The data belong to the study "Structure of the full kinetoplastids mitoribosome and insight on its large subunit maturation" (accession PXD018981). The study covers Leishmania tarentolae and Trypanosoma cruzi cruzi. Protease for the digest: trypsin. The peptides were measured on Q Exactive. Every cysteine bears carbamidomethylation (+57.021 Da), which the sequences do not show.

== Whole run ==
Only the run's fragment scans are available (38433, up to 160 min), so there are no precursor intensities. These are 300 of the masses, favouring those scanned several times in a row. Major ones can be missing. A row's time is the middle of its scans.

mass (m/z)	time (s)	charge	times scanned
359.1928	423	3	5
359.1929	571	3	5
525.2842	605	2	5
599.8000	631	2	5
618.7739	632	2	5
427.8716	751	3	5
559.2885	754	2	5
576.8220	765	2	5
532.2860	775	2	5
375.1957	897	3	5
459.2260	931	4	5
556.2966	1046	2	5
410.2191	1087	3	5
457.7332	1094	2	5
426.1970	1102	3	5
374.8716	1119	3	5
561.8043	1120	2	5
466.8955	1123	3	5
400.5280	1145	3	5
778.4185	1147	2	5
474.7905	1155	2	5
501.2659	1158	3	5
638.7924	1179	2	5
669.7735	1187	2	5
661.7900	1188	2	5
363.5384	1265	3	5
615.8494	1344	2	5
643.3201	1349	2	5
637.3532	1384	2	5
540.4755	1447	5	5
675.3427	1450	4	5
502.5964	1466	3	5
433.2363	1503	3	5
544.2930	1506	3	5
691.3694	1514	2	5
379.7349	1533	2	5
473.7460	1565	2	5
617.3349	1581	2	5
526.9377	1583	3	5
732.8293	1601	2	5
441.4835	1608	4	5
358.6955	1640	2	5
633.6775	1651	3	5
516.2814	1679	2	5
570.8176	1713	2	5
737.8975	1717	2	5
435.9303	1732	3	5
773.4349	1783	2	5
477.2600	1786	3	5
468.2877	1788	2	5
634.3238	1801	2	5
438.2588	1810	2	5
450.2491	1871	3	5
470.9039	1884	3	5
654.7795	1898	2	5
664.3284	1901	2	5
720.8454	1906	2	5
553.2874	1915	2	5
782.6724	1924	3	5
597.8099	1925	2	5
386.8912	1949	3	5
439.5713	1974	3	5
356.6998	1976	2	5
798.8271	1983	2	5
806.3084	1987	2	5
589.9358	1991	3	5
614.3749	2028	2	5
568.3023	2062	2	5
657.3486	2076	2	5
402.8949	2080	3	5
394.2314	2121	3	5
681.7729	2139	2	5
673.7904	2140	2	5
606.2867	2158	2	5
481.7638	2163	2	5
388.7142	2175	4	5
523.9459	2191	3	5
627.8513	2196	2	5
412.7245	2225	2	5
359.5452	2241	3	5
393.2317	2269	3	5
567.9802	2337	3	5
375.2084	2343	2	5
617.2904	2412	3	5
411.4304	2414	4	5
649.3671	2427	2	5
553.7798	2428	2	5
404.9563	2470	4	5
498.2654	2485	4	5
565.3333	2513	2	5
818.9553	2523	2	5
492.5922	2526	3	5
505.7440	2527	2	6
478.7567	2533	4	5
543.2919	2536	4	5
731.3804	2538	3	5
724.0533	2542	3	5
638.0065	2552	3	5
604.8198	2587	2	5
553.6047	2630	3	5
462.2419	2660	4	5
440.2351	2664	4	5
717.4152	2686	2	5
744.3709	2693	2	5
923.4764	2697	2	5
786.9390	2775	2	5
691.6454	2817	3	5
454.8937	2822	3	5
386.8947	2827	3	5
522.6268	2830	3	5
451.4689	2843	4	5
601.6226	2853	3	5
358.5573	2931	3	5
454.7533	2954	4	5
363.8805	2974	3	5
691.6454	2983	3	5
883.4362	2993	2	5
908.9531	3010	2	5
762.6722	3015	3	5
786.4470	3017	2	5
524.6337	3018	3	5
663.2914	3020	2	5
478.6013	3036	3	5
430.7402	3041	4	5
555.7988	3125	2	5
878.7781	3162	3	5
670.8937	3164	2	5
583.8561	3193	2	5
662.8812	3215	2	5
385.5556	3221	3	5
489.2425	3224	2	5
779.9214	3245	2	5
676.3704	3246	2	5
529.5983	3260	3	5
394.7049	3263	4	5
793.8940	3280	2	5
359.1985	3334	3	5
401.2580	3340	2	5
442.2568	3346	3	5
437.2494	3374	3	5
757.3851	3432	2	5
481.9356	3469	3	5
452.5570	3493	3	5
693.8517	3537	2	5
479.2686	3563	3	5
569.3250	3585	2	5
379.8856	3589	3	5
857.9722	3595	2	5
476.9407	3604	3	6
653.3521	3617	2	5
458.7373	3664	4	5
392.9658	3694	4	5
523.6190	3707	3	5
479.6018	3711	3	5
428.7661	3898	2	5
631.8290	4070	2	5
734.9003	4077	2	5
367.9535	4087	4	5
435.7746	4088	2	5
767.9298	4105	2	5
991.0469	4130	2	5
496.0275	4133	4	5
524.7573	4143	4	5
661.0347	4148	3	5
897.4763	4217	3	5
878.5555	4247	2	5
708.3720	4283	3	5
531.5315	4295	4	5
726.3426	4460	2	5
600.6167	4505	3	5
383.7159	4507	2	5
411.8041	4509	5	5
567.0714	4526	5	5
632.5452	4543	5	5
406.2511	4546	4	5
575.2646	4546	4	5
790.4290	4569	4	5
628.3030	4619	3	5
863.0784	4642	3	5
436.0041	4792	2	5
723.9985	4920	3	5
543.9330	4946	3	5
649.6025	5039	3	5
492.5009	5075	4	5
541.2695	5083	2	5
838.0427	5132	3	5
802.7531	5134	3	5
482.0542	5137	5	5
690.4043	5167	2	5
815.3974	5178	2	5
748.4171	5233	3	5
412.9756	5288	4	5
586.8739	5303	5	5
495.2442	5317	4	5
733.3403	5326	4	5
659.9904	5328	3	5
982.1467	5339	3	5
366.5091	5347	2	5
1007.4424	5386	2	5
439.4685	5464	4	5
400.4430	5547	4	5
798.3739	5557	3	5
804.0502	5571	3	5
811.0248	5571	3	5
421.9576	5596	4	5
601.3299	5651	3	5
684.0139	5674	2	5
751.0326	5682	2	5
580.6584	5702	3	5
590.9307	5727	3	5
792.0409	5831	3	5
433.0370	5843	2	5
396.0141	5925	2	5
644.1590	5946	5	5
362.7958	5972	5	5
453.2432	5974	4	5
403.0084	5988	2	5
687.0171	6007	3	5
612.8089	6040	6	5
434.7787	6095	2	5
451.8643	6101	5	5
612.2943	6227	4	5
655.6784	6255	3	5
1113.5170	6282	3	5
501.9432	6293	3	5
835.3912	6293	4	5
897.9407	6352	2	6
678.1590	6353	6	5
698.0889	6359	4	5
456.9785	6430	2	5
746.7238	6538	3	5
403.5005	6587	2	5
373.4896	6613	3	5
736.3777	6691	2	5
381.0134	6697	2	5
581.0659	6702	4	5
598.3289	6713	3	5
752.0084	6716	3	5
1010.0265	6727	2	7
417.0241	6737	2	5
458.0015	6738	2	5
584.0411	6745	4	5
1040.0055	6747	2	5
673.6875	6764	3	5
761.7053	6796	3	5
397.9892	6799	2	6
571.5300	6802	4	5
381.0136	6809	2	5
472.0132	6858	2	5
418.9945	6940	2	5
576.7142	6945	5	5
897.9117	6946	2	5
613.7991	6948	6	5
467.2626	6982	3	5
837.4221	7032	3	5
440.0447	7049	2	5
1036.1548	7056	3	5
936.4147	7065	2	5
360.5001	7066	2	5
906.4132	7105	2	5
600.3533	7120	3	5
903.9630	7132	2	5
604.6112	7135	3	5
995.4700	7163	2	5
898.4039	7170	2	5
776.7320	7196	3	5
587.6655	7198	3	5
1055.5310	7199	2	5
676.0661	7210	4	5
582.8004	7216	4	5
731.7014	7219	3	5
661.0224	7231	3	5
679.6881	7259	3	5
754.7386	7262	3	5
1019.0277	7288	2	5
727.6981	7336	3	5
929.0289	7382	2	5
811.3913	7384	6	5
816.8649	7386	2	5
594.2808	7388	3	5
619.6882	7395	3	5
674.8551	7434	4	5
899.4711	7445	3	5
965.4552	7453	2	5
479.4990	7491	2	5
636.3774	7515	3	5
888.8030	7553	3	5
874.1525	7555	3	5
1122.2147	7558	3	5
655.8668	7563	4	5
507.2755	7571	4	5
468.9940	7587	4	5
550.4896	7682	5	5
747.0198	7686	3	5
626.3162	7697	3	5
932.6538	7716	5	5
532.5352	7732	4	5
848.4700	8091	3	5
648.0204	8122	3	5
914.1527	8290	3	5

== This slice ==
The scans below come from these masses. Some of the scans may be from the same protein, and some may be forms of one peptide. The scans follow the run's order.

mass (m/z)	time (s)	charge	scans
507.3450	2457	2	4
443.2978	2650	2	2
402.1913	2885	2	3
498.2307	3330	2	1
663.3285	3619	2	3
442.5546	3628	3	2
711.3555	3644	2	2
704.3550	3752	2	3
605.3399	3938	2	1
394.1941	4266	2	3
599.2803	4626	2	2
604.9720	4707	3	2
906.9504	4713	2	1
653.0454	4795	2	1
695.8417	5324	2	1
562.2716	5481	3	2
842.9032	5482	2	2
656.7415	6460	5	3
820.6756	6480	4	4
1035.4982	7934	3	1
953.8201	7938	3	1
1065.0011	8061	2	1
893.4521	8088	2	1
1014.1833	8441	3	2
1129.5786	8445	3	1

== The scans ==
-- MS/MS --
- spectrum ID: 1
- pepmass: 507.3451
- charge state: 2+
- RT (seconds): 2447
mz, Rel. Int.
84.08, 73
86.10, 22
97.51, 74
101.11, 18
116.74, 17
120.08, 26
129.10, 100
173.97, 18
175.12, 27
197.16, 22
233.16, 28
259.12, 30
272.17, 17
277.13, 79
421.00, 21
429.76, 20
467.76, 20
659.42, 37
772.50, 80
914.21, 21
Likeliest peptide: KLLGTKVVR
Reliability: fairly high
From: Uncharacterized protein (C3747_87g53, A0A2V2WLL9, Trypanosoma cruzi)
Fragment assignments: {"imm K-NH3": 84.08, "imm L/I": 86.10, "a1": 101.11, "y1": 175.12, "y6": 659.42, "y7": 772.50}

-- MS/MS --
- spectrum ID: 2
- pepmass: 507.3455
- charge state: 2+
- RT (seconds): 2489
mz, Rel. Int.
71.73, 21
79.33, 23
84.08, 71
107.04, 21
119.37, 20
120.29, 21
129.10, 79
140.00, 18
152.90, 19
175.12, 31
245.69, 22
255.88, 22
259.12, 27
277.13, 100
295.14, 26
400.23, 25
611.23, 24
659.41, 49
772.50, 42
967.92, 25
The same precursor as scan 1. The peaks in common include that scan's y1, y6 and y7.
Likeliest peptide: KLLGTKVVR
Reliability: fairly high
From: Uncharacterized protein (C3747_87g53, A0A2V2WLL9, Trypanosoma cruzi)
Fragment assignments: {"imm K-NH3": 84.08, "y1": 175.12, "y6": 659.41, "y7": 772.50}

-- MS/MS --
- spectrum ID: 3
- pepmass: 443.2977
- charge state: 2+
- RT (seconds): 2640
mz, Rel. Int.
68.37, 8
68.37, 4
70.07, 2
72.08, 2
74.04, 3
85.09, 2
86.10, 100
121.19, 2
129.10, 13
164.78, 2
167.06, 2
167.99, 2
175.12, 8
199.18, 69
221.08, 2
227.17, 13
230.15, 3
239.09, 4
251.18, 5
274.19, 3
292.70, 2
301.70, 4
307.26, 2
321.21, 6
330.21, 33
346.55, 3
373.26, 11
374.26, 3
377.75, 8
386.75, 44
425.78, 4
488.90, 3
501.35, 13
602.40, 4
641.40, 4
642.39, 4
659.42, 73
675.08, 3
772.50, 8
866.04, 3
Relative to scan 1, this peptide measures about 128.09 Da lighter. Shared peaks include that scan's y1, y6 and y7.
Likeliest peptide: LLGTKVVR
Reliability: high
From: Uncharacterized protein (C3747_87g53, A0A2V2WLL9, Trypanosoma cruzi)
Fragment assignments: {"imm V": 72.08, "imm L/I": 86.10, "y1": 175.12, "a2": 199.18, "b2": 227.17, "int(TK)": 230.15, "y4(2+)": 251.18, "y2": 274.19, "y5-H2O(2+)": 292.70, "y5(2+)": 301.70, "y6-H2O(2+)": 321.21, "y6(2+)": 330.21, "y3": 373.26, "y7-H2O(2+)": 377.75, "y7(2+)": 386.75, "y4": 501.35, "y5": 602.40, "y6-H2O": 641.40, "y6-NH3": 642.39, "y6": 659.42, "y7": 772.50}

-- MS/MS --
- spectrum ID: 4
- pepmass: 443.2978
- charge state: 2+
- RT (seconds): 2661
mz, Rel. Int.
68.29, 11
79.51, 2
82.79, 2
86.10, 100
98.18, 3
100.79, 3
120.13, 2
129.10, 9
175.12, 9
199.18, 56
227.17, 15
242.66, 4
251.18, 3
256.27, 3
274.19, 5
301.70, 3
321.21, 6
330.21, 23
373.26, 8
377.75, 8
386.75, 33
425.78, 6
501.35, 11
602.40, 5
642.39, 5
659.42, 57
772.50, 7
Same precursor as scan 3 and at about the same time. The peaks in common include scan 3's y4, y4(2+), y5, y5(2+), y6, y6(2+), y7 and y7(2+).
Likeliest peptide: LLGTKVVR
Reliability: high
From: Uncharacterized protein (C3747_87g53, A0A2V2WLL9, Trypanosoma cruzi)
Fragment assignments: {"imm L/I": 86.10, "y1": 175.12, "a2": 199.18, "b2": 227.17, "y4-NH3(2+)": 242.66, "y4(2+)": 251.18, "y2": 274.19, "y5(2+)": 301.70, "y6-H2O(2+)": 321.21, "y6(2+)": 330.21, "y3": 373.26, "y7-H2O(2+)": 377.75, "y7(2+)": 386.75, "y4": 501.35, "y5": 602.40, "y6-NH3": 642.39, "y6": 659.42, "y7": 772.50}

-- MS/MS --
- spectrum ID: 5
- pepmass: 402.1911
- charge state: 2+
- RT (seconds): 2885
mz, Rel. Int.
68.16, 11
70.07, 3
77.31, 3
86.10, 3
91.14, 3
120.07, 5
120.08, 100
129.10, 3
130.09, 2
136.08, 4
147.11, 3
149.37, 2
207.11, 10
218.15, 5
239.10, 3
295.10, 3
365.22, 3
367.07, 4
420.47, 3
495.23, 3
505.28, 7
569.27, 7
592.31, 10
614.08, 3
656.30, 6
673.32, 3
Likeliest peptide: FSGM[+15.9949]FAK
Reliability: high
From: Uncharacterized protein (C3747_87g53, A0A2V2WLL9, Trypanosoma cruzi)
Fragment assignments: {"imm F": 120.08, "y1-H2O": 129.10, "y1-NH3": 130.09, "y1": 147.11, "a2": 207.11, "y2": 218.15, "y3": 365.22, "y5-CH4SO": 505.28, "y5": 569.27, "y6-CH4SO": 592.31, "y6": 656.30}

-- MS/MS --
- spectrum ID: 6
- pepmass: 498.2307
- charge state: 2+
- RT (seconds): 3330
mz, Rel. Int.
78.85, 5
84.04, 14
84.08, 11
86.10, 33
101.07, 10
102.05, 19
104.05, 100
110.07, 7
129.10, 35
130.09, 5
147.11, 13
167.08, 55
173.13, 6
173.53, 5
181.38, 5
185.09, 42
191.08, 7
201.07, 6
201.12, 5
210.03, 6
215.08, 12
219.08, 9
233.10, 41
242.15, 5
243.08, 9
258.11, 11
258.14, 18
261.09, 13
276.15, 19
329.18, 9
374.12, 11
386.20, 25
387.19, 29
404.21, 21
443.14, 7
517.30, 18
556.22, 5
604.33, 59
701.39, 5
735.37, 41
Likeliest peptide: EMMSIQEK
Reliability: high
From: Uncharacterized protein (C3747_87g53, A0A2V2WLL9, Trypanosoma cruzi)
Fragment assignments: {"imm E-H2O": 84.04, "imm K-NH3": 84.08, "imm L/I": 86.10, "imm Q": 101.07, "a1": 102.05, "imm M": 104.05, "y1-H2O": 129.10, "y1-NH3": 130.09, "y1": 147.11, "int(SI-CO)": 173.13, "int(MS-CO)": 191.08, "int(MS-H2O)": 201.07, "int(SI)": 201.12, "int(MS)": 219.08, "a2": 233.10, "int(IQ)": 242.15, "b2-H2O": 243.08, "int(QE)": 258.11, "y2-H2O": 258.14, "b2": 261.09, "y2": 276.15, "int(SIQ)": 329.18, "b3-H2O": 374.12, "y3-H2O": 386.20, "y3-NH3": 387.19, "y3": 404.21, "y4": 517.30, "y5": 604.33, "y6": 735.37}

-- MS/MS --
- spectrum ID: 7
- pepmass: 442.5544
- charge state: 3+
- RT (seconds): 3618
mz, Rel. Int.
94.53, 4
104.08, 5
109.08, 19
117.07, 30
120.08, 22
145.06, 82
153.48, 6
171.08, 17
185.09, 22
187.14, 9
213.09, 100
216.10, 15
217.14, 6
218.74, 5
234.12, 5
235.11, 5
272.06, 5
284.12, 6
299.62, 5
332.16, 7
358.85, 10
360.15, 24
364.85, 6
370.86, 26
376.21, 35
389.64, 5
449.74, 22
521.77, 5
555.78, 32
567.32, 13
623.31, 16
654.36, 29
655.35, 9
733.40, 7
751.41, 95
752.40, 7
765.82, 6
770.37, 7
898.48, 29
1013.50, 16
Likeliest peptide: SGAPDFPSTYRK
Reliability: high
From: Uncharacterized protein (C3747_87g53, A0A2V2WLL9, Trypanosoma cruzi)
Fragment assignments: {"a2": 117.07, "imm F": 120.08, "b2": 145.06, "int(PS)": 185.09, "int(PD)": 213.09, "b3": 216.10, "int(APD)": 284.12, "int(FPS)": 332.16, "int(PDF)": 360.15, "y9(3+)": 370.86, "y6(2+)": 376.21, "y7(2+)": 449.74, "y9(2+)": 555.78, "y4": 567.32, "y5": 654.36, "y6-H2O": 733.40, "y6": 751.41, "y7": 898.48, "y8": 1013.50}

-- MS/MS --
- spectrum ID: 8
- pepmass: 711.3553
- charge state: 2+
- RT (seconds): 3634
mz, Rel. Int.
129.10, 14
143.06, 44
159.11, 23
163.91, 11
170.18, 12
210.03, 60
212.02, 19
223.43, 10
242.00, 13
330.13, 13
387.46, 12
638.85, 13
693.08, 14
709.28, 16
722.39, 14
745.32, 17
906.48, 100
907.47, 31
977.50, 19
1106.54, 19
Likeliest peptide: SVEEAPSPAELHR
Reliability: fairly high
From: Uncharacterized protein (ECC02_005891, A0A7J6Y3I0, Trypanosoma cruzi)
Fragment assignments: {"a2": 159.11, "int(EEA)": 330.13, "y6": 722.39, "y8": 906.48, "y9": 977.50, "y10": 1106.54}

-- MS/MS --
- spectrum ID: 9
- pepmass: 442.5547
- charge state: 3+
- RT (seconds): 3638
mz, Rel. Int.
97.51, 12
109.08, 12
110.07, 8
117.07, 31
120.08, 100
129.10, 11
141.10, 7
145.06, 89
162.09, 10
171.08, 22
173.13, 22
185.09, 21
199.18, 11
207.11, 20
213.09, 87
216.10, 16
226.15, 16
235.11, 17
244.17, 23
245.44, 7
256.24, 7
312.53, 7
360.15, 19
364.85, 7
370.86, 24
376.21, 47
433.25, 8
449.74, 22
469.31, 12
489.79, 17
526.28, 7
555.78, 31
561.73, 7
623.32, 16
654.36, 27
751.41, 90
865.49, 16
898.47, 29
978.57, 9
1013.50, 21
The same precursor as scan 7 and at about the same time. The peaks in common include scan 7's y5, y6, y6(2+), y7, y7(2+), y8, y9(2+) and y9(3+).
Likeliest peptide: SGAPDFPSTYRK
Reliability: high
From: Uncharacterized protein (C3747_87g53, A0A2V2WLL9, Trypanosoma cruzi)
Fragment assignments: {"a2": 117.07, "imm F": 120.08, "y1-H2O": 129.10, "b2": 145.06, "int(PS)": 185.09, "int(PD)": 213.09, "b3": 216.10, "int(PDF)": 360.15, "y9(3+)": 370.86, "y6(2+)": 376.21, "y7(2+)": 449.74, "y9(2+)": 555.78, "y5": 654.36, "y6": 751.41, "y7": 898.47, "y8": 1013.50}

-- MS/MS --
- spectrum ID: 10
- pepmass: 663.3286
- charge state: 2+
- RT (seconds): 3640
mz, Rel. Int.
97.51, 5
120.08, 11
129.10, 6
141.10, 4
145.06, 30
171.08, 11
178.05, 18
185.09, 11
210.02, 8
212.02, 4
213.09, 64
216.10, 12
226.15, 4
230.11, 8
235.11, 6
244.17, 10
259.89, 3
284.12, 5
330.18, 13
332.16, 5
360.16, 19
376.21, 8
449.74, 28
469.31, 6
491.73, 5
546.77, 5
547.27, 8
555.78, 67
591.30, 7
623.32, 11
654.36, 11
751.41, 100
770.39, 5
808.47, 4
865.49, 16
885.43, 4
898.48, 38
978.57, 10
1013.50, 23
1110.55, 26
Same neutral mass as scan 9, at another charge and at about the same time. The peaks in common include scan 9's b3, y5, y6, y6(2+), y7, y7(2+), y8 and y9(2+).
Likeliest peptide: SGAPDFPSTYRK
Reliability: high
From: Uncharacterized protein (C3747_87g53, A0A2V2WLL9, Trypanosoma cruzi)
Fragment assignments: {"imm F": 120.08, "y1-H2O": 129.10, "b2": 145.06, "int(PS)": 185.09, "int(PD)": 213.09, "b3": 216.10, "int(APD)": 284.12, "int(FPS)": 332.16, "int(PDF)": 360.16, "y6(2+)": 376.21, "y7(2+)": 449.74, "y9-H2O(2+)": 546.77, "y9-NH3(2+)": 547.27, "y9(2+)": 555.78, "y10(2+)": 591.30, "y5": 654.36, "y6": 751.41, "y7": 898.48, "y8": 1013.50, "y9": 1110.55}
Likely also present: FSILGTTHPKPK [z=2] - b2 235.11, y2 244.17, y4 469.31, y7 808.47, y8 865.49, y9 978.57

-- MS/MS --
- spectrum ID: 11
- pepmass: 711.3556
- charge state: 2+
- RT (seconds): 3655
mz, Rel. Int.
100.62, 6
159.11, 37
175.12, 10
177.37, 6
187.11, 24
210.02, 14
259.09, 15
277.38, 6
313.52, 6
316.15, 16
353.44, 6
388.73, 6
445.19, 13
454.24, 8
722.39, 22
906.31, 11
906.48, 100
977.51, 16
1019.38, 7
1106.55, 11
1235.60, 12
Same precursor as scan 8 and at about the same time. Shared peaks include scan 8's y6, y8, y9 and y10.
Likeliest peptide: SVEEAPSPAELHR
Reliability: high
From: Uncharacterized protein (ECC02_005891, A0A7J6Y3I0, Trypanosoma cruzi)
Fragment assignments: {"a2": 159.11, "y1": 175.12, "b2": 187.11, "int(EE)": 259.09, "b3": 316.15, "b4": 445.19, "y6": 722.39, "y8": 906.48, "y9": 977.51, "y10": 1106.55, "y11": 1235.60}

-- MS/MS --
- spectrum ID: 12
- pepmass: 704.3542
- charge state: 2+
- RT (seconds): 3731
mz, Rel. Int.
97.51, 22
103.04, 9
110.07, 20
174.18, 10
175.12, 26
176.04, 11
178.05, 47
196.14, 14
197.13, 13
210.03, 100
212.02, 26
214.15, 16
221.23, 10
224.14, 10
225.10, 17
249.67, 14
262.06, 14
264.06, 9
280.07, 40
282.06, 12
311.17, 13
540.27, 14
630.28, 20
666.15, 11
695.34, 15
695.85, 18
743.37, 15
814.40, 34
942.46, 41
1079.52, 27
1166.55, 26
Likeliest peptide: QLSHQALYYER
Reliability: high
From: Uncharacterized protein (C3747_87g53, A0A2V2WLL9, Trypanosoma cruzi)
Fragment assignments: {"imm H": 110.07, "y1": 175.12, "a2": 214.15, "b2-H2O": 224.14, "int(SH)": 225.10, "b3-H2O": 311.17, "y8(2+)": 540.27, "y4": 630.28, "precursor-H2O(2+)": 695.34, "precursor-H2O(2+) 13C": 695.85, "y5": 743.37, "y6": 814.40, "y7": 942.46, "y8": 1079.52, "y9": 1166.55}

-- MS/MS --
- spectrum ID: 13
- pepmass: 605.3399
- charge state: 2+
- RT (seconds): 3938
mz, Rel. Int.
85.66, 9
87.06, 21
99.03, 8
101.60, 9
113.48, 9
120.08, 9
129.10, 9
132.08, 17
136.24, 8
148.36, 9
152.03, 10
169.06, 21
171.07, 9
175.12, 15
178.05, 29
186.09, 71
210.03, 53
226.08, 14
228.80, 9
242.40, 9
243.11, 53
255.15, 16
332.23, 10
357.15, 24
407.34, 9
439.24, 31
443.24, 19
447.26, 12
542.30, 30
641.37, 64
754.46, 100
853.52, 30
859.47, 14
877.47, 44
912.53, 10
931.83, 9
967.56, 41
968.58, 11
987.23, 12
Likeliest peptide: NQNVLVVGNPR
Reliability: high
From: Uncharacterized protein (ECC02_005891, A0A7J6Y3I0, Trypanosoma cruzi)
Fragment assignments: {"a1": 87.06, "y1": 175.12, "b2-NH3": 226.08, "b2": 243.11, "y2-NH3": 255.15, "b3": 357.15, "y4": 443.24, "y5": 542.30, "y6": 641.37, "y7": 754.46, "y8": 853.52, "y9": 967.56}

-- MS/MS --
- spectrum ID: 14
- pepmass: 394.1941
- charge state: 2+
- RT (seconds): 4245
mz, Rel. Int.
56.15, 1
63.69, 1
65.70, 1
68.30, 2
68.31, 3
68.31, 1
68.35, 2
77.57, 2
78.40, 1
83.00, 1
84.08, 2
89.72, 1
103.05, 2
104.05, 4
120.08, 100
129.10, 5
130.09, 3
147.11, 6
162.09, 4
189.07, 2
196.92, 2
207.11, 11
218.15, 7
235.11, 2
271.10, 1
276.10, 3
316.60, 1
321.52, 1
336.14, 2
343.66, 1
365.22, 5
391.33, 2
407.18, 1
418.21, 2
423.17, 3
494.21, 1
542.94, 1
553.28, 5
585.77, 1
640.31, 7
Compared with scan 5, the neutral mass is about 15.99 Da lighter. Recurring here: scan 5's y1, y2 and y3. Moved by the same mass: scan 5's y5 to 553.28, y6 to 640.31.
Likeliest peptide: FSGMFAK
Reliability: high
From: Uncharacterized protein (C3747_87g53, A0A2V2WLL9, Trypanosoma cruzi)
Fragment assignments: {"imm K-NH3": 84.08, "imm M": 104.05, "imm F": 120.08, "y1-H2O": 129.10, "y1-NH3": 130.09, "y1": 147.11, "int(GM)": 189.07, "a2": 207.11, "y2": 218.15, "b2": 235.11, "int(SGM)": 276.10, "int(GMF)": 336.14, "y3": 365.22, "b4": 423.17, "y5": 553.28, "y6": 640.31}

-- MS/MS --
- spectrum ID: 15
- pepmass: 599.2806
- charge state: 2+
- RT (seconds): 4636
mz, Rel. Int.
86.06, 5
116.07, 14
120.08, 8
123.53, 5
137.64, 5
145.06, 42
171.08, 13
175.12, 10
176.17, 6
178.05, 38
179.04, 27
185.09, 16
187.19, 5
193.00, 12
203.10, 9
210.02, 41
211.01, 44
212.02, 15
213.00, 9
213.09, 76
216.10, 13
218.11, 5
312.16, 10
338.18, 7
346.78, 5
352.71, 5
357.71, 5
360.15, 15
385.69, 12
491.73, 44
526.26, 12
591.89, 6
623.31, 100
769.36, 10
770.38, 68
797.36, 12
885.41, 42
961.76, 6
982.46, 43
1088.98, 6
Against scan 7, the neutral mass is about 128.09 Da lighter. Shared peaks include that scan's b2 and b3. Shifted by that mass, divided by the ion's charge: scan 7's y5 to 526.26 (y4 here), y6 to 623.31 (y5 here), y6(2+) to 312.16 (y5(2+) here), y7 to 770.38 (y6 here), y7(2+) to 385.69 (y6(2+) here).
Likeliest peptide: SGAPDFPSTYR
Reliability: high
From: Uncharacterized protein (C3747_87g53, A0A2V2WLL9, Trypanosoma cruzi)
Fragment assignments: {"imm F": 120.08, "b2": 145.06, "y1": 175.12, "int(PS)": 185.09, "int(PD)": 213.09, "b3": 216.10, "y5(2+)": 312.16, "y2": 338.18, "int(PDF)": 360.15, "y6(2+)": 385.69, "y8(2+)": 491.73, "y4": 526.26, "y5": 623.31, "y6": 770.38, "y7": 885.41, "y8": 982.46}

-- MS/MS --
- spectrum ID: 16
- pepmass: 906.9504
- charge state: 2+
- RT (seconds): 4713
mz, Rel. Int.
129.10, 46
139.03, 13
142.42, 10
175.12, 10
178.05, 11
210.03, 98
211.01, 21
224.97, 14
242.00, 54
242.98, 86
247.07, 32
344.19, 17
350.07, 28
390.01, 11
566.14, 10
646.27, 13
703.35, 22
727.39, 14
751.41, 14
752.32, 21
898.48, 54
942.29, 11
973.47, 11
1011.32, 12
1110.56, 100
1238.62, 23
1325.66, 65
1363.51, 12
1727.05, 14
Compared with scan 10, the neutral mass is about 487.24 Da heavier. The peaks in common include scan 10's y6, y7 and y9. Moved by the same mass: scan 10's b3 to 703.35 (b7 here).
Likeliest peptide: MDIKSGAPDFPSTYRK
Reliability: fairly high
From: Uncharacterized protein (C3747_87g53, A0A2V2WLL9, Trypanosoma cruzi)
Fragment assignments: {"y1-H2O": 129.10, "b2": 247.07, "int(KSGA)": 344.19, "b7": 703.35, "y13(2+)": 727.39, "y6": 751.41, "y7": 898.48, "y9": 1110.56, "y11": 1238.62, "y12": 1325.66}

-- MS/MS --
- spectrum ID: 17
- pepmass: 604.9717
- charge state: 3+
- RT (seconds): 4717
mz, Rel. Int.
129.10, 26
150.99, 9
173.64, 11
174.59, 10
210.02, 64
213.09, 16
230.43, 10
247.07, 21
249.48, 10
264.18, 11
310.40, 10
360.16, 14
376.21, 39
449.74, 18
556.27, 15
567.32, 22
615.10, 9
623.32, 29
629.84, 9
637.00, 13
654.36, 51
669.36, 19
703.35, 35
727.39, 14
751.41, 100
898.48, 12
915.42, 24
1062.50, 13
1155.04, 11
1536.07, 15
Same neutral mass as scan 16, at another charge and at about the same time. Shared peaks include that scan's b2, b7, y6, y7 and y13(2+).
Likeliest peptide: MDIKSGAPDFPSTYRK
Reliability: fairly high
From: Uncharacterized protein (C3747_87g53, A0A2V2WLL9, Trypanosoma cruzi)
Fragment assignments: {"y1-H2O": 129.10, "int(PD)": 213.09, "b2": 247.07, "b3": 360.16, "y6(2+)": 376.21, "y7(2+)": 449.74, "y4": 567.32, "y5": 654.36, "b7": 703.35, "y13(2+)": 727.39, "y6": 751.41, "y7": 898.48, "b9": 915.42, "b10": 1062.50}

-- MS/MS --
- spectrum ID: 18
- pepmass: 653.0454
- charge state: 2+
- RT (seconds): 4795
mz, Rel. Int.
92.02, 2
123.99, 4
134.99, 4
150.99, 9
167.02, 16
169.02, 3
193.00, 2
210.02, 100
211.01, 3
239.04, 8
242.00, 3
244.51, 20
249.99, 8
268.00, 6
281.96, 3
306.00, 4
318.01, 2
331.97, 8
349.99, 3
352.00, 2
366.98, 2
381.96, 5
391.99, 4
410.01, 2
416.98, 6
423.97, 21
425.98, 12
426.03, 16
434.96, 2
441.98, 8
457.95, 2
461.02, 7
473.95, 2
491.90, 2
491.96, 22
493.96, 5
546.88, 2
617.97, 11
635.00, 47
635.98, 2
Likeliest peptide: unidentified

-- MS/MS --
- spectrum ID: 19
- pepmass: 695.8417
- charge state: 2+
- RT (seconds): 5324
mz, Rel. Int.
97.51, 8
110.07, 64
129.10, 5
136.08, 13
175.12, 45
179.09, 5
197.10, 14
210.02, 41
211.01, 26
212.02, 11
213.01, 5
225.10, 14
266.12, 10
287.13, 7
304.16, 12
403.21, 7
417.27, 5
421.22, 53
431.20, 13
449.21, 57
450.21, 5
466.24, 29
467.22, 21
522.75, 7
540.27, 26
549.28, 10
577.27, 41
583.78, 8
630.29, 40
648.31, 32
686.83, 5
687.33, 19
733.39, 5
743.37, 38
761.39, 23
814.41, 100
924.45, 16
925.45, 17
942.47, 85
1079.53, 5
Relative to scan 12, the neutral mass is about 17.03 Da lighter. The peaks in common include that scan's y1, y4, y5, y6, y7, y8 and y8(2+).
Likeliest peptide: [-17.0265]-QLSHQALYYER
Reliability: high
From: Uncharacterized protein (C3747_87g53, A0A2V2WLL9, Trypanosoma cruzi)
Fragment assignments: {"imm H": 110.07, "imm Y": 136.08, "y1": 175.12, "int(SH-CO)": 197.10, "int(SH)": 225.10, "int(HQ)": 266.12, "y2-NH3": 287.13, "y2": 304.16, "a4": 421.22, "b4-H2O": 431.20, "b4": 449.21, "int(LSHQ)": 466.24, "y3": 467.22, "y8(2+)": 540.27, "a5": 549.28, "b5": 577.27, "y9(2+)": 583.78, "y4": 630.29, "b6": 648.31, "precursor-H2O(2+)": 686.83, "precursor-NH3(2+)": 687.33, "a7": 733.39, "y5": 743.37, "b7": 761.39, "y6": 814.41, "b8": 924.45, "b8 13C": 925.45, "y7": 942.47, "y8": 1079.53}

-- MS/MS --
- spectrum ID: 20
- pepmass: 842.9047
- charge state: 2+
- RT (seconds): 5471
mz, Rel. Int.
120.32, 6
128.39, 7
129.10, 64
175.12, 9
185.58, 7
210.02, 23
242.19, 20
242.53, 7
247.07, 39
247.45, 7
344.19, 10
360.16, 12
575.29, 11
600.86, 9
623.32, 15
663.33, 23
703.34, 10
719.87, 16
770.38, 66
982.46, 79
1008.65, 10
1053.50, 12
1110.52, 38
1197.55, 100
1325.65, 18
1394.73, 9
Relative to scan 16, the neutral mass is about 128.09 Da lighter. Shared peaks include that scan's b2 and b7. Moved by the same mass: scan 16's y6 to 623.32 (y5 here), y7 to 770.38 (y6 here), y9 to 982.46 (y8 here), y11 to 1110.52 (y10 here), y12 to 1197.55 (y11 here).
Likeliest peptide: MDIKSGAPDFPSTYR
Reliability: high
From: Uncharacterized protein (C3747_87g53, A0A2V2WLL9, Trypanosoma cruzi)
Fragment assignments: {"y1": 175.12, "int(IK)": 242.19, "b2": 247.07, "int(KSGA)": 344.19, "b3": 360.16, "b5": 575.29, "y5": 623.32, "y12(2+)": 663.33, "b7": 703.34, "y13(2+)": 719.87, "y6": 770.38, "y8": 982.46, "y9": 1053.50, "y10": 1110.52, "y11": 1197.55, "y12": 1325.65}

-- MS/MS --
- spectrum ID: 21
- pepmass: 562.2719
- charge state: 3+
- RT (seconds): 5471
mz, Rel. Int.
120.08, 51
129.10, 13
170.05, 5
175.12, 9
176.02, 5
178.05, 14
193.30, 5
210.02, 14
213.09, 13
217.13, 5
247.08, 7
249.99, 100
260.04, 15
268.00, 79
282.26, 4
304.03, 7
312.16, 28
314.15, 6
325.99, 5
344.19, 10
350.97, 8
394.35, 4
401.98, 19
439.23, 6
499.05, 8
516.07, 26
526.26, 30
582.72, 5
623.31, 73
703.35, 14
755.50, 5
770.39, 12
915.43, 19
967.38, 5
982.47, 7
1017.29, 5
The same neutral mass as scan 20, in a different charge state and at about the same time. Recurring here: that scan's b2, b7, y1, y5, y6 and y8.
Likeliest peptide: MDIKSGAPDFPSTYR
Reliability: high
From: Uncharacterized protein (C3747_87g53, A0A2V2WLL9, Trypanosoma cruzi)
Fragment assignments: {"imm F": 120.08, "y1": 175.12, "b2": 247.08, "y5(2+)": 312.16, "int(KSGA)": 344.19, "y3": 439.23, "y4": 526.26, "y5": 623.31, "b7": 703.35, "y6": 770.39, "b9": 915.43, "y8": 982.47}

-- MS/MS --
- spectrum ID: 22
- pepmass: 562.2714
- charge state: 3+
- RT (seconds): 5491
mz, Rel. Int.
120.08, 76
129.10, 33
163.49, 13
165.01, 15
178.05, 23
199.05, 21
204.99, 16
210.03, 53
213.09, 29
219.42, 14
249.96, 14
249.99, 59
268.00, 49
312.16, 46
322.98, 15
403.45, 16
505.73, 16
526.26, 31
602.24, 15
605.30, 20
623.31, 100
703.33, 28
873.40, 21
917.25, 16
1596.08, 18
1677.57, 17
The same precursor as scan 21 and at about the same time. Shared peaks include that scan's b7, y4, y5 and y5(2+).
Likeliest peptide: MDIKSGAPDFPSTYR
Reliability: low
From: Uncharacterized protein (C3747_87g53, A0A2V2WLL9, Trypanosoma cruzi), if the peptide is right
Fragment assignments: {"imm F": 120.08, "y5(2+)": 312.16, "y4": 526.26, "y5-H2O": 605.30, "y5": 623.31, "b7": 703.33}

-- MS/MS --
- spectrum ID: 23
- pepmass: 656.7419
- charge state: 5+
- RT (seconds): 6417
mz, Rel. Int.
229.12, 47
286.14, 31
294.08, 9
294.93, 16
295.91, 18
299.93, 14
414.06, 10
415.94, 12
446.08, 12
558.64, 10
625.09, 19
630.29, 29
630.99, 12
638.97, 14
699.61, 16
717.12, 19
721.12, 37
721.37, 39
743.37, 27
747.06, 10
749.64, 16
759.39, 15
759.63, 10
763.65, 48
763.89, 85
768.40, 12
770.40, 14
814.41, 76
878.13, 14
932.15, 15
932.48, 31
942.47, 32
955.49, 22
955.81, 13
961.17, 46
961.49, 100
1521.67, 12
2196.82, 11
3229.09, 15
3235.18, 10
Against scan 12, this peptide measures about 1871.98 Da heavier. Recurring here: scan 12's y4, y5, y6 and y7.
Likeliest peptide: DLGLSYTRPLQENEKKQLSHQALYYER
Reliability: fairly high
From: Uncharacterized protein (C3747_87g53, A0A2V2WLL9, Trypanosoma cruzi)
Fragment assignments: {"b2": 229.12, "b3": 286.14, "y4": 630.29, "y5": 743.37, "y12-H2O(2+)": 759.39, "y12(2+)": 768.40, "y6": 814.41, "y22(3+)": 932.15, "y22(3+) 13C": 932.48, "y7": 942.47}

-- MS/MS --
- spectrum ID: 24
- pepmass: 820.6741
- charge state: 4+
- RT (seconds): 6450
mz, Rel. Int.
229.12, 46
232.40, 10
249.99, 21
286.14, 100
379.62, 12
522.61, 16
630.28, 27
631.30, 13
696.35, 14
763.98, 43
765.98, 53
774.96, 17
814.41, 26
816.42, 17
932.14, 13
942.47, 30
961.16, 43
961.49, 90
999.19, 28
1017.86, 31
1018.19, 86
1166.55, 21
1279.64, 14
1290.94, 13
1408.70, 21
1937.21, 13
The same neutral mass as scan 23, in a different charge state. Shared peaks include scan 23's b2, b3, y4, y6, y7 and y22(3+).
Likeliest peptide: DLGLSYTRPLQENEKKQLSHQALYYER
Reliability: fairly high
From: Uncharacterized protein (C3747_87g53, A0A2V2WLL9, Trypanosoma cruzi)
Fragment assignments: {"b2": 229.12, "b3": 286.14, "y4": 630.28, "b6-H2O": 631.30, "y6": 814.41, "precursor-NH3(4+)": 816.42, "y22(3+)": 932.14, "y7": 942.47, "y23(3+)": 961.16, "y23(3+) 13C": 961.49, "y25(3+)": 1017.86, "y25(3+) 13C": 1018.19, "y9": 1166.55, "y10": 1279.64}

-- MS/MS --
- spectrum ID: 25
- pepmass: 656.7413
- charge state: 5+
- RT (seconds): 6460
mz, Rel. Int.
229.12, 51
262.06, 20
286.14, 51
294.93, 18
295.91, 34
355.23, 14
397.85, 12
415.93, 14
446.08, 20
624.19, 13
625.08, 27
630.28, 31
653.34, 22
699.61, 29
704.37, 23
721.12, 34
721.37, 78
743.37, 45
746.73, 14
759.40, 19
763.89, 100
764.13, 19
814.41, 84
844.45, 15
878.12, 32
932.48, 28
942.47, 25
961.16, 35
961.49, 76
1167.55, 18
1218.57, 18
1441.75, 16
Same neutral mass as scan 24, in a different charge state and at about the same time. Shared peaks include that scan's b2, b3, y4, y6, y7 and y23(3+).
Likeliest peptide: DLGLSYTRPLQENEKKQLSHQALYYER
Reliability: fairly high
From: Uncharacterized protein (C3747_87g53, A0A2V2WLL9, Trypanosoma cruzi)
Fragment assignments: {"b2": 229.12, "b3": 286.14, "y4": 630.28, "precursor-NH3(5+)": 653.34, "y5": 743.37, "y12-H2O(2+)": 759.40, "y6": 814.41, "y7": 942.47, "y23(3+)": 961.16, "y23(3+) 13C": 961.49}

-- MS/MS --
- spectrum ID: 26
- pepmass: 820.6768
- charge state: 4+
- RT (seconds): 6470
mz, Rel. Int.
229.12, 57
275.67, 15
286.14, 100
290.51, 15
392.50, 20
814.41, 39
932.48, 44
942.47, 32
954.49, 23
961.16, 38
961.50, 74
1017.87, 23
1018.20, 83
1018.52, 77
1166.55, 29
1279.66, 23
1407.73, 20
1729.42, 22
Same neutral mass as scan 23, in a different charge state. Shared peaks include that scan's b2, b3, y6 and y7.
Likeliest peptide: DLGLSYTRPLQENEKKQLSHQALYYER
Reliability: fairly high
From: Uncharacterized protein (C3747_87g53, A0A2V2WLL9, Trypanosoma cruzi)
Fragment assignments: {"b2": 229.12, "b3": 286.14, "y6": 814.41, "y7": 942.47, "y23(3+)": 961.16, "y23(3+) 13C": 961.50, "y25(3+)": 1017.87, "y16(2+)": 1018.52, "y9": 1166.55, "y10": 1279.66}

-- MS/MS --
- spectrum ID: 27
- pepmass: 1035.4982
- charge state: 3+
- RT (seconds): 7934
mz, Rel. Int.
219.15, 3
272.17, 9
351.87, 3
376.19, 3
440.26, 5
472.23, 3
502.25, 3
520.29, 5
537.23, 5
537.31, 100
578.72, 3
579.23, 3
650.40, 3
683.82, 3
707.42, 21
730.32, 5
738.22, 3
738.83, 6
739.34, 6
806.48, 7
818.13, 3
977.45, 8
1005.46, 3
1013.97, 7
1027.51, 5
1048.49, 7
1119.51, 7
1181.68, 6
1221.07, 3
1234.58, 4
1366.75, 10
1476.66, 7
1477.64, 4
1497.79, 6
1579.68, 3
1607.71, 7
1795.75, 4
Likeliest peptide: VFQGEREMAADNQMMGQFDLVGIPPAPR
Reliability: high
From: Heat shock 70-related protein 1, mitochondrial, putative (LtaPh_3024981, A0A640KMB0, Leishmania tarentolae)
Fragment assignments: {"a2": 219.15, "y2": 272.17, "int(FDL)": 376.19, "y4": 440.26, "y5-NH3": 520.29, "y5": 537.31, "y6": 650.40, "y7": 707.42, "b13-NH3(2+)": 730.32, "b13(2+)": 738.83, "b13(2+) 13C": 739.34, "y8": 806.48, "b8": 977.45, "b9": 1048.49, "b10": 1119.51, "y11": 1181.68, "y13": 1366.75, "b13": 1476.66, "y14": 1497.79, "b14": 1607.71, "b16": 1795.75}

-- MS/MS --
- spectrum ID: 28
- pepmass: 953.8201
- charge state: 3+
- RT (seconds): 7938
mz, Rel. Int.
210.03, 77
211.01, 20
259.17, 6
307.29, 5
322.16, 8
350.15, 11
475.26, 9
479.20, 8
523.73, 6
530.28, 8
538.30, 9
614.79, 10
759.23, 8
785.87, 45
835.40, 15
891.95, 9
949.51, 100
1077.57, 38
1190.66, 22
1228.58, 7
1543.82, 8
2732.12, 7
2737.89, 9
Likeliest peptide: YWEIIRDHDVQDVLQPSNLVTYR
Reliability: fairly high
From: Uncharacterized protein (C3747_87g53, A0A2V2WLL9, Trypanosoma cruzi)
Fragment assignments: {"a2": 322.16, "b2": 350.15, "y8(2+)": 475.26, "b3": 479.20, "y9-H2O(2+)": 530.28, "y4": 538.30, "b9(2+)": 614.79, "b12(2+)": 785.87, "b13(2+)": 835.40, "b14(2+)": 891.95, "y8": 949.51, "y9": 1077.57, "y10": 1190.66, "b9": 1228.58}

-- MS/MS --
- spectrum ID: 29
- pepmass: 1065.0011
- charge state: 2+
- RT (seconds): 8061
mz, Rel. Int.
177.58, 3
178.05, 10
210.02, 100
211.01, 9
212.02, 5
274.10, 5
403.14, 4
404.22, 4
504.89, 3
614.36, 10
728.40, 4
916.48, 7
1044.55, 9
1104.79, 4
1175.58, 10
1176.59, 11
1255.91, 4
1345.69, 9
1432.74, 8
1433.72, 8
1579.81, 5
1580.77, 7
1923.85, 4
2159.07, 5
Likeliest peptide: SADEFFSGLMQSTNPIQTR
Reliability: high
From: Uncharacterized protein (ECC02_005891, A0A7J6Y3I0, Trypanosoma cruzi)
Fragment assignments: {"b3": 274.10, "b4": 403.14, "y3": 404.22, "y5": 614.36, "y6": 728.40, "y8": 916.48, "y9": 1044.55, "y10": 1175.58, "y10 13C": 1176.59, "y12": 1345.69, "y13": 1432.74, "y14": 1579.81}

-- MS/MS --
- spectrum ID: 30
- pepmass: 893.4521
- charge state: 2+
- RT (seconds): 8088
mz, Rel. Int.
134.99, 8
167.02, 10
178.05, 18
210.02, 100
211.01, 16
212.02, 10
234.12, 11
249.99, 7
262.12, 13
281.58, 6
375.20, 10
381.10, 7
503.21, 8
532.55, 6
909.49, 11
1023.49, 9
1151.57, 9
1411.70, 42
Likeliest peptide: NFLPYGANPVVYFER
Reliability: fairly high
From: Uncharacterized protein (ECC02_005891, A0A7J6Y3I0, Trypanosoma cruzi)
Fragment assignments: {"a2": 234.12, "b2": 262.12, "b3": 375.20, "y7": 909.49, "y10": 1151.57, "y12": 1411.70}

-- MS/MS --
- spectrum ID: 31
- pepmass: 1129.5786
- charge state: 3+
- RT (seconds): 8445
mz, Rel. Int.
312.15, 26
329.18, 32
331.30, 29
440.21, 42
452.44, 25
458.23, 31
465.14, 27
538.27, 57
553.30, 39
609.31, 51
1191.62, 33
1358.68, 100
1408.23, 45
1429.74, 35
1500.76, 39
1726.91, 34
Likeliest peptide: ELSQLVGCEIDSSQILLAHTPMQLLAPMYK at M+1
Reliability: fairly high
From: Uncharacterized protein (ECC02_005891, A0A7J6Y3I0, Trypanosoma cruzi)
Fragment assignments: {"b3-H2O": 312.15, "int(LSQ)": 329.18, "b4-H2O": 440.21, "b4": 458.23, "y4": 538.27, "b5-H2O": 553.30, "y5": 609.31, "y10": 1191.62, "y24(2+)": 1358.68, "y25(2+)": 1408.23, "y12": 1429.74, "y13": 1500.76, "y15": 1726.91}

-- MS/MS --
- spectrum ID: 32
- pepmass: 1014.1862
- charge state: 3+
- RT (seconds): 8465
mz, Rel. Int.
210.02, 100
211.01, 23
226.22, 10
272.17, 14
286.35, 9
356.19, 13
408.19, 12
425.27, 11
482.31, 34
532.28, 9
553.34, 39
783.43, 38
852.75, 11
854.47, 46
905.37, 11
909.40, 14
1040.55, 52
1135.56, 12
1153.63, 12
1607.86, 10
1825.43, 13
Likeliest peptide: YISSTQSVPYFLSADDLLWATEAPLPR
Reliability: fairly high
From: Uncharacterized protein (ECC02_005891, A0A7J6Y3I0, Trypanosoma cruzi)
Fragment assignments: {"y2": 272.17, "int(PYF)": 408.19, "y4": 482.31, "y5": 553.34, "y7": 783.43, "y8": 854.47, "y9": 1040.55, "y10": 1153.63}

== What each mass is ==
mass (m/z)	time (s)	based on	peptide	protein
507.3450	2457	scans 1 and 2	KLLGTKVVR	Uncharacterized protein (A0A2V2WLL9)
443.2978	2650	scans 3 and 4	LLGTKVVR	Uncharacterized protein (A0A2V2WLL9)
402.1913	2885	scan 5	FSGM[+15.9949]FAK	Uncharacterized protein (A0A2V2WLL9)
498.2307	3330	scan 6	EMMSIQEK	Uncharacterized protein (A0A2V2WLL9)
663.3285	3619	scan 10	SGAPDFPSTYRK	Uncharacterized protein (A0A2V2WLL9)
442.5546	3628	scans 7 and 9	SGAPDFPSTYRK	Uncharacterized protein (A0A2V2WLL9)
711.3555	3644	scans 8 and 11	SVEEAPSPAELHR	Uncharacterized protein (A0A7J6Y3I0)
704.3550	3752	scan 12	QLSHQALYYER	Uncharacterized protein (A0A2V2WLL9)
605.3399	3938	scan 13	NQNVLVVGNPR	Uncharacterized protein (A0A7J6Y3I0)
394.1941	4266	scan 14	FSGMFAK	Uncharacterized protein (A0A2V2WLL9)
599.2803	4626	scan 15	SGAPDFPSTYR	Uncharacterized protein (A0A2V2WLL9)
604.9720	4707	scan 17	MDIKSGAPDFPSTYRK	Uncharacterized protein (A0A2V2WLL9)
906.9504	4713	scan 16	MDIKSGAPDFPSTYRK	Uncharacterized protein (A0A2V2WLL9)
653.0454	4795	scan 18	unassigned	-
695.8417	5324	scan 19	[-17.0265]-QLSHQALYYER	Uncharacterized protein (A0A2V2WLL9)
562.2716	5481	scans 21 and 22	MDIKSGAPDFPSTYR	Uncharacterized protein (A0A2V2WLL9)
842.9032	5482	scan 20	MDIKSGAPDFPSTYR	Uncharacterized protein (A0A2V2WLL9)
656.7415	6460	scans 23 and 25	DLGLSYTRPLQENEKKQLSHQALYYER	Uncharacterized protein (A0A2V2WLL9)
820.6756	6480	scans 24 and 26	DLGLSYTRPLQENEKKQLSHQALYYER	Uncharacterized protein (A0A2V2WLL9)
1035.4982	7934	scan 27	VFQGEREMAADNQMMGQFDLVGIPPAPR	Heat shock 70-related protein 1, mitochondrial, putative (A0A640KMB0)
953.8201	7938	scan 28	YWEIIRDHDVQDVLQPSNLVTYR	Uncharacterized protein (A0A2V2WLL9)
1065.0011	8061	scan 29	SADEFFSGLMQSTNPIQTR	Uncharacterized protein (A0A7J6Y3I0)
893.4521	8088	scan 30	NFLPYGANPVVYFER	Uncharacterized protein (A0A7J6Y3I0)
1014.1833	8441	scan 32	YISSTQSVPYFLSADDLLWATEAPLPR	Uncharacterized protein (A0A7J6Y3I0)
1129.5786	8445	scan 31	ELSQLVGCEIDSSQILLAHTPMQLLAPMYK at M+1	Uncharacterized protein (A0A7J6Y3I0)

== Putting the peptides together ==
- Scans 1, 2, 3, 4, 5, 6, 7, 9, 10, 12, 14, 15, 16, 17, 19, 20, 21, 23, 24, 25, 26 and 28: 11 peptides of Uncharacterized protein (C3747_87g53, A0A2V2WLL9, Trypanosoma cruzi). These scans cover residues 192-199, 274-296, 340-366 and 390-420 of its 429 residues. Scan 22 may belong here too.
- Scans 8, 11, 13, 29, 30, 31 and 32: 6 peptides of Uncharacterized protein (ECC02_005891, A0A7J6Y3I0, Trypanosoma cruzi). These scans cover residues 30-48, 62-74, 91-105, 220-260 and 341-367 of its 532 residues.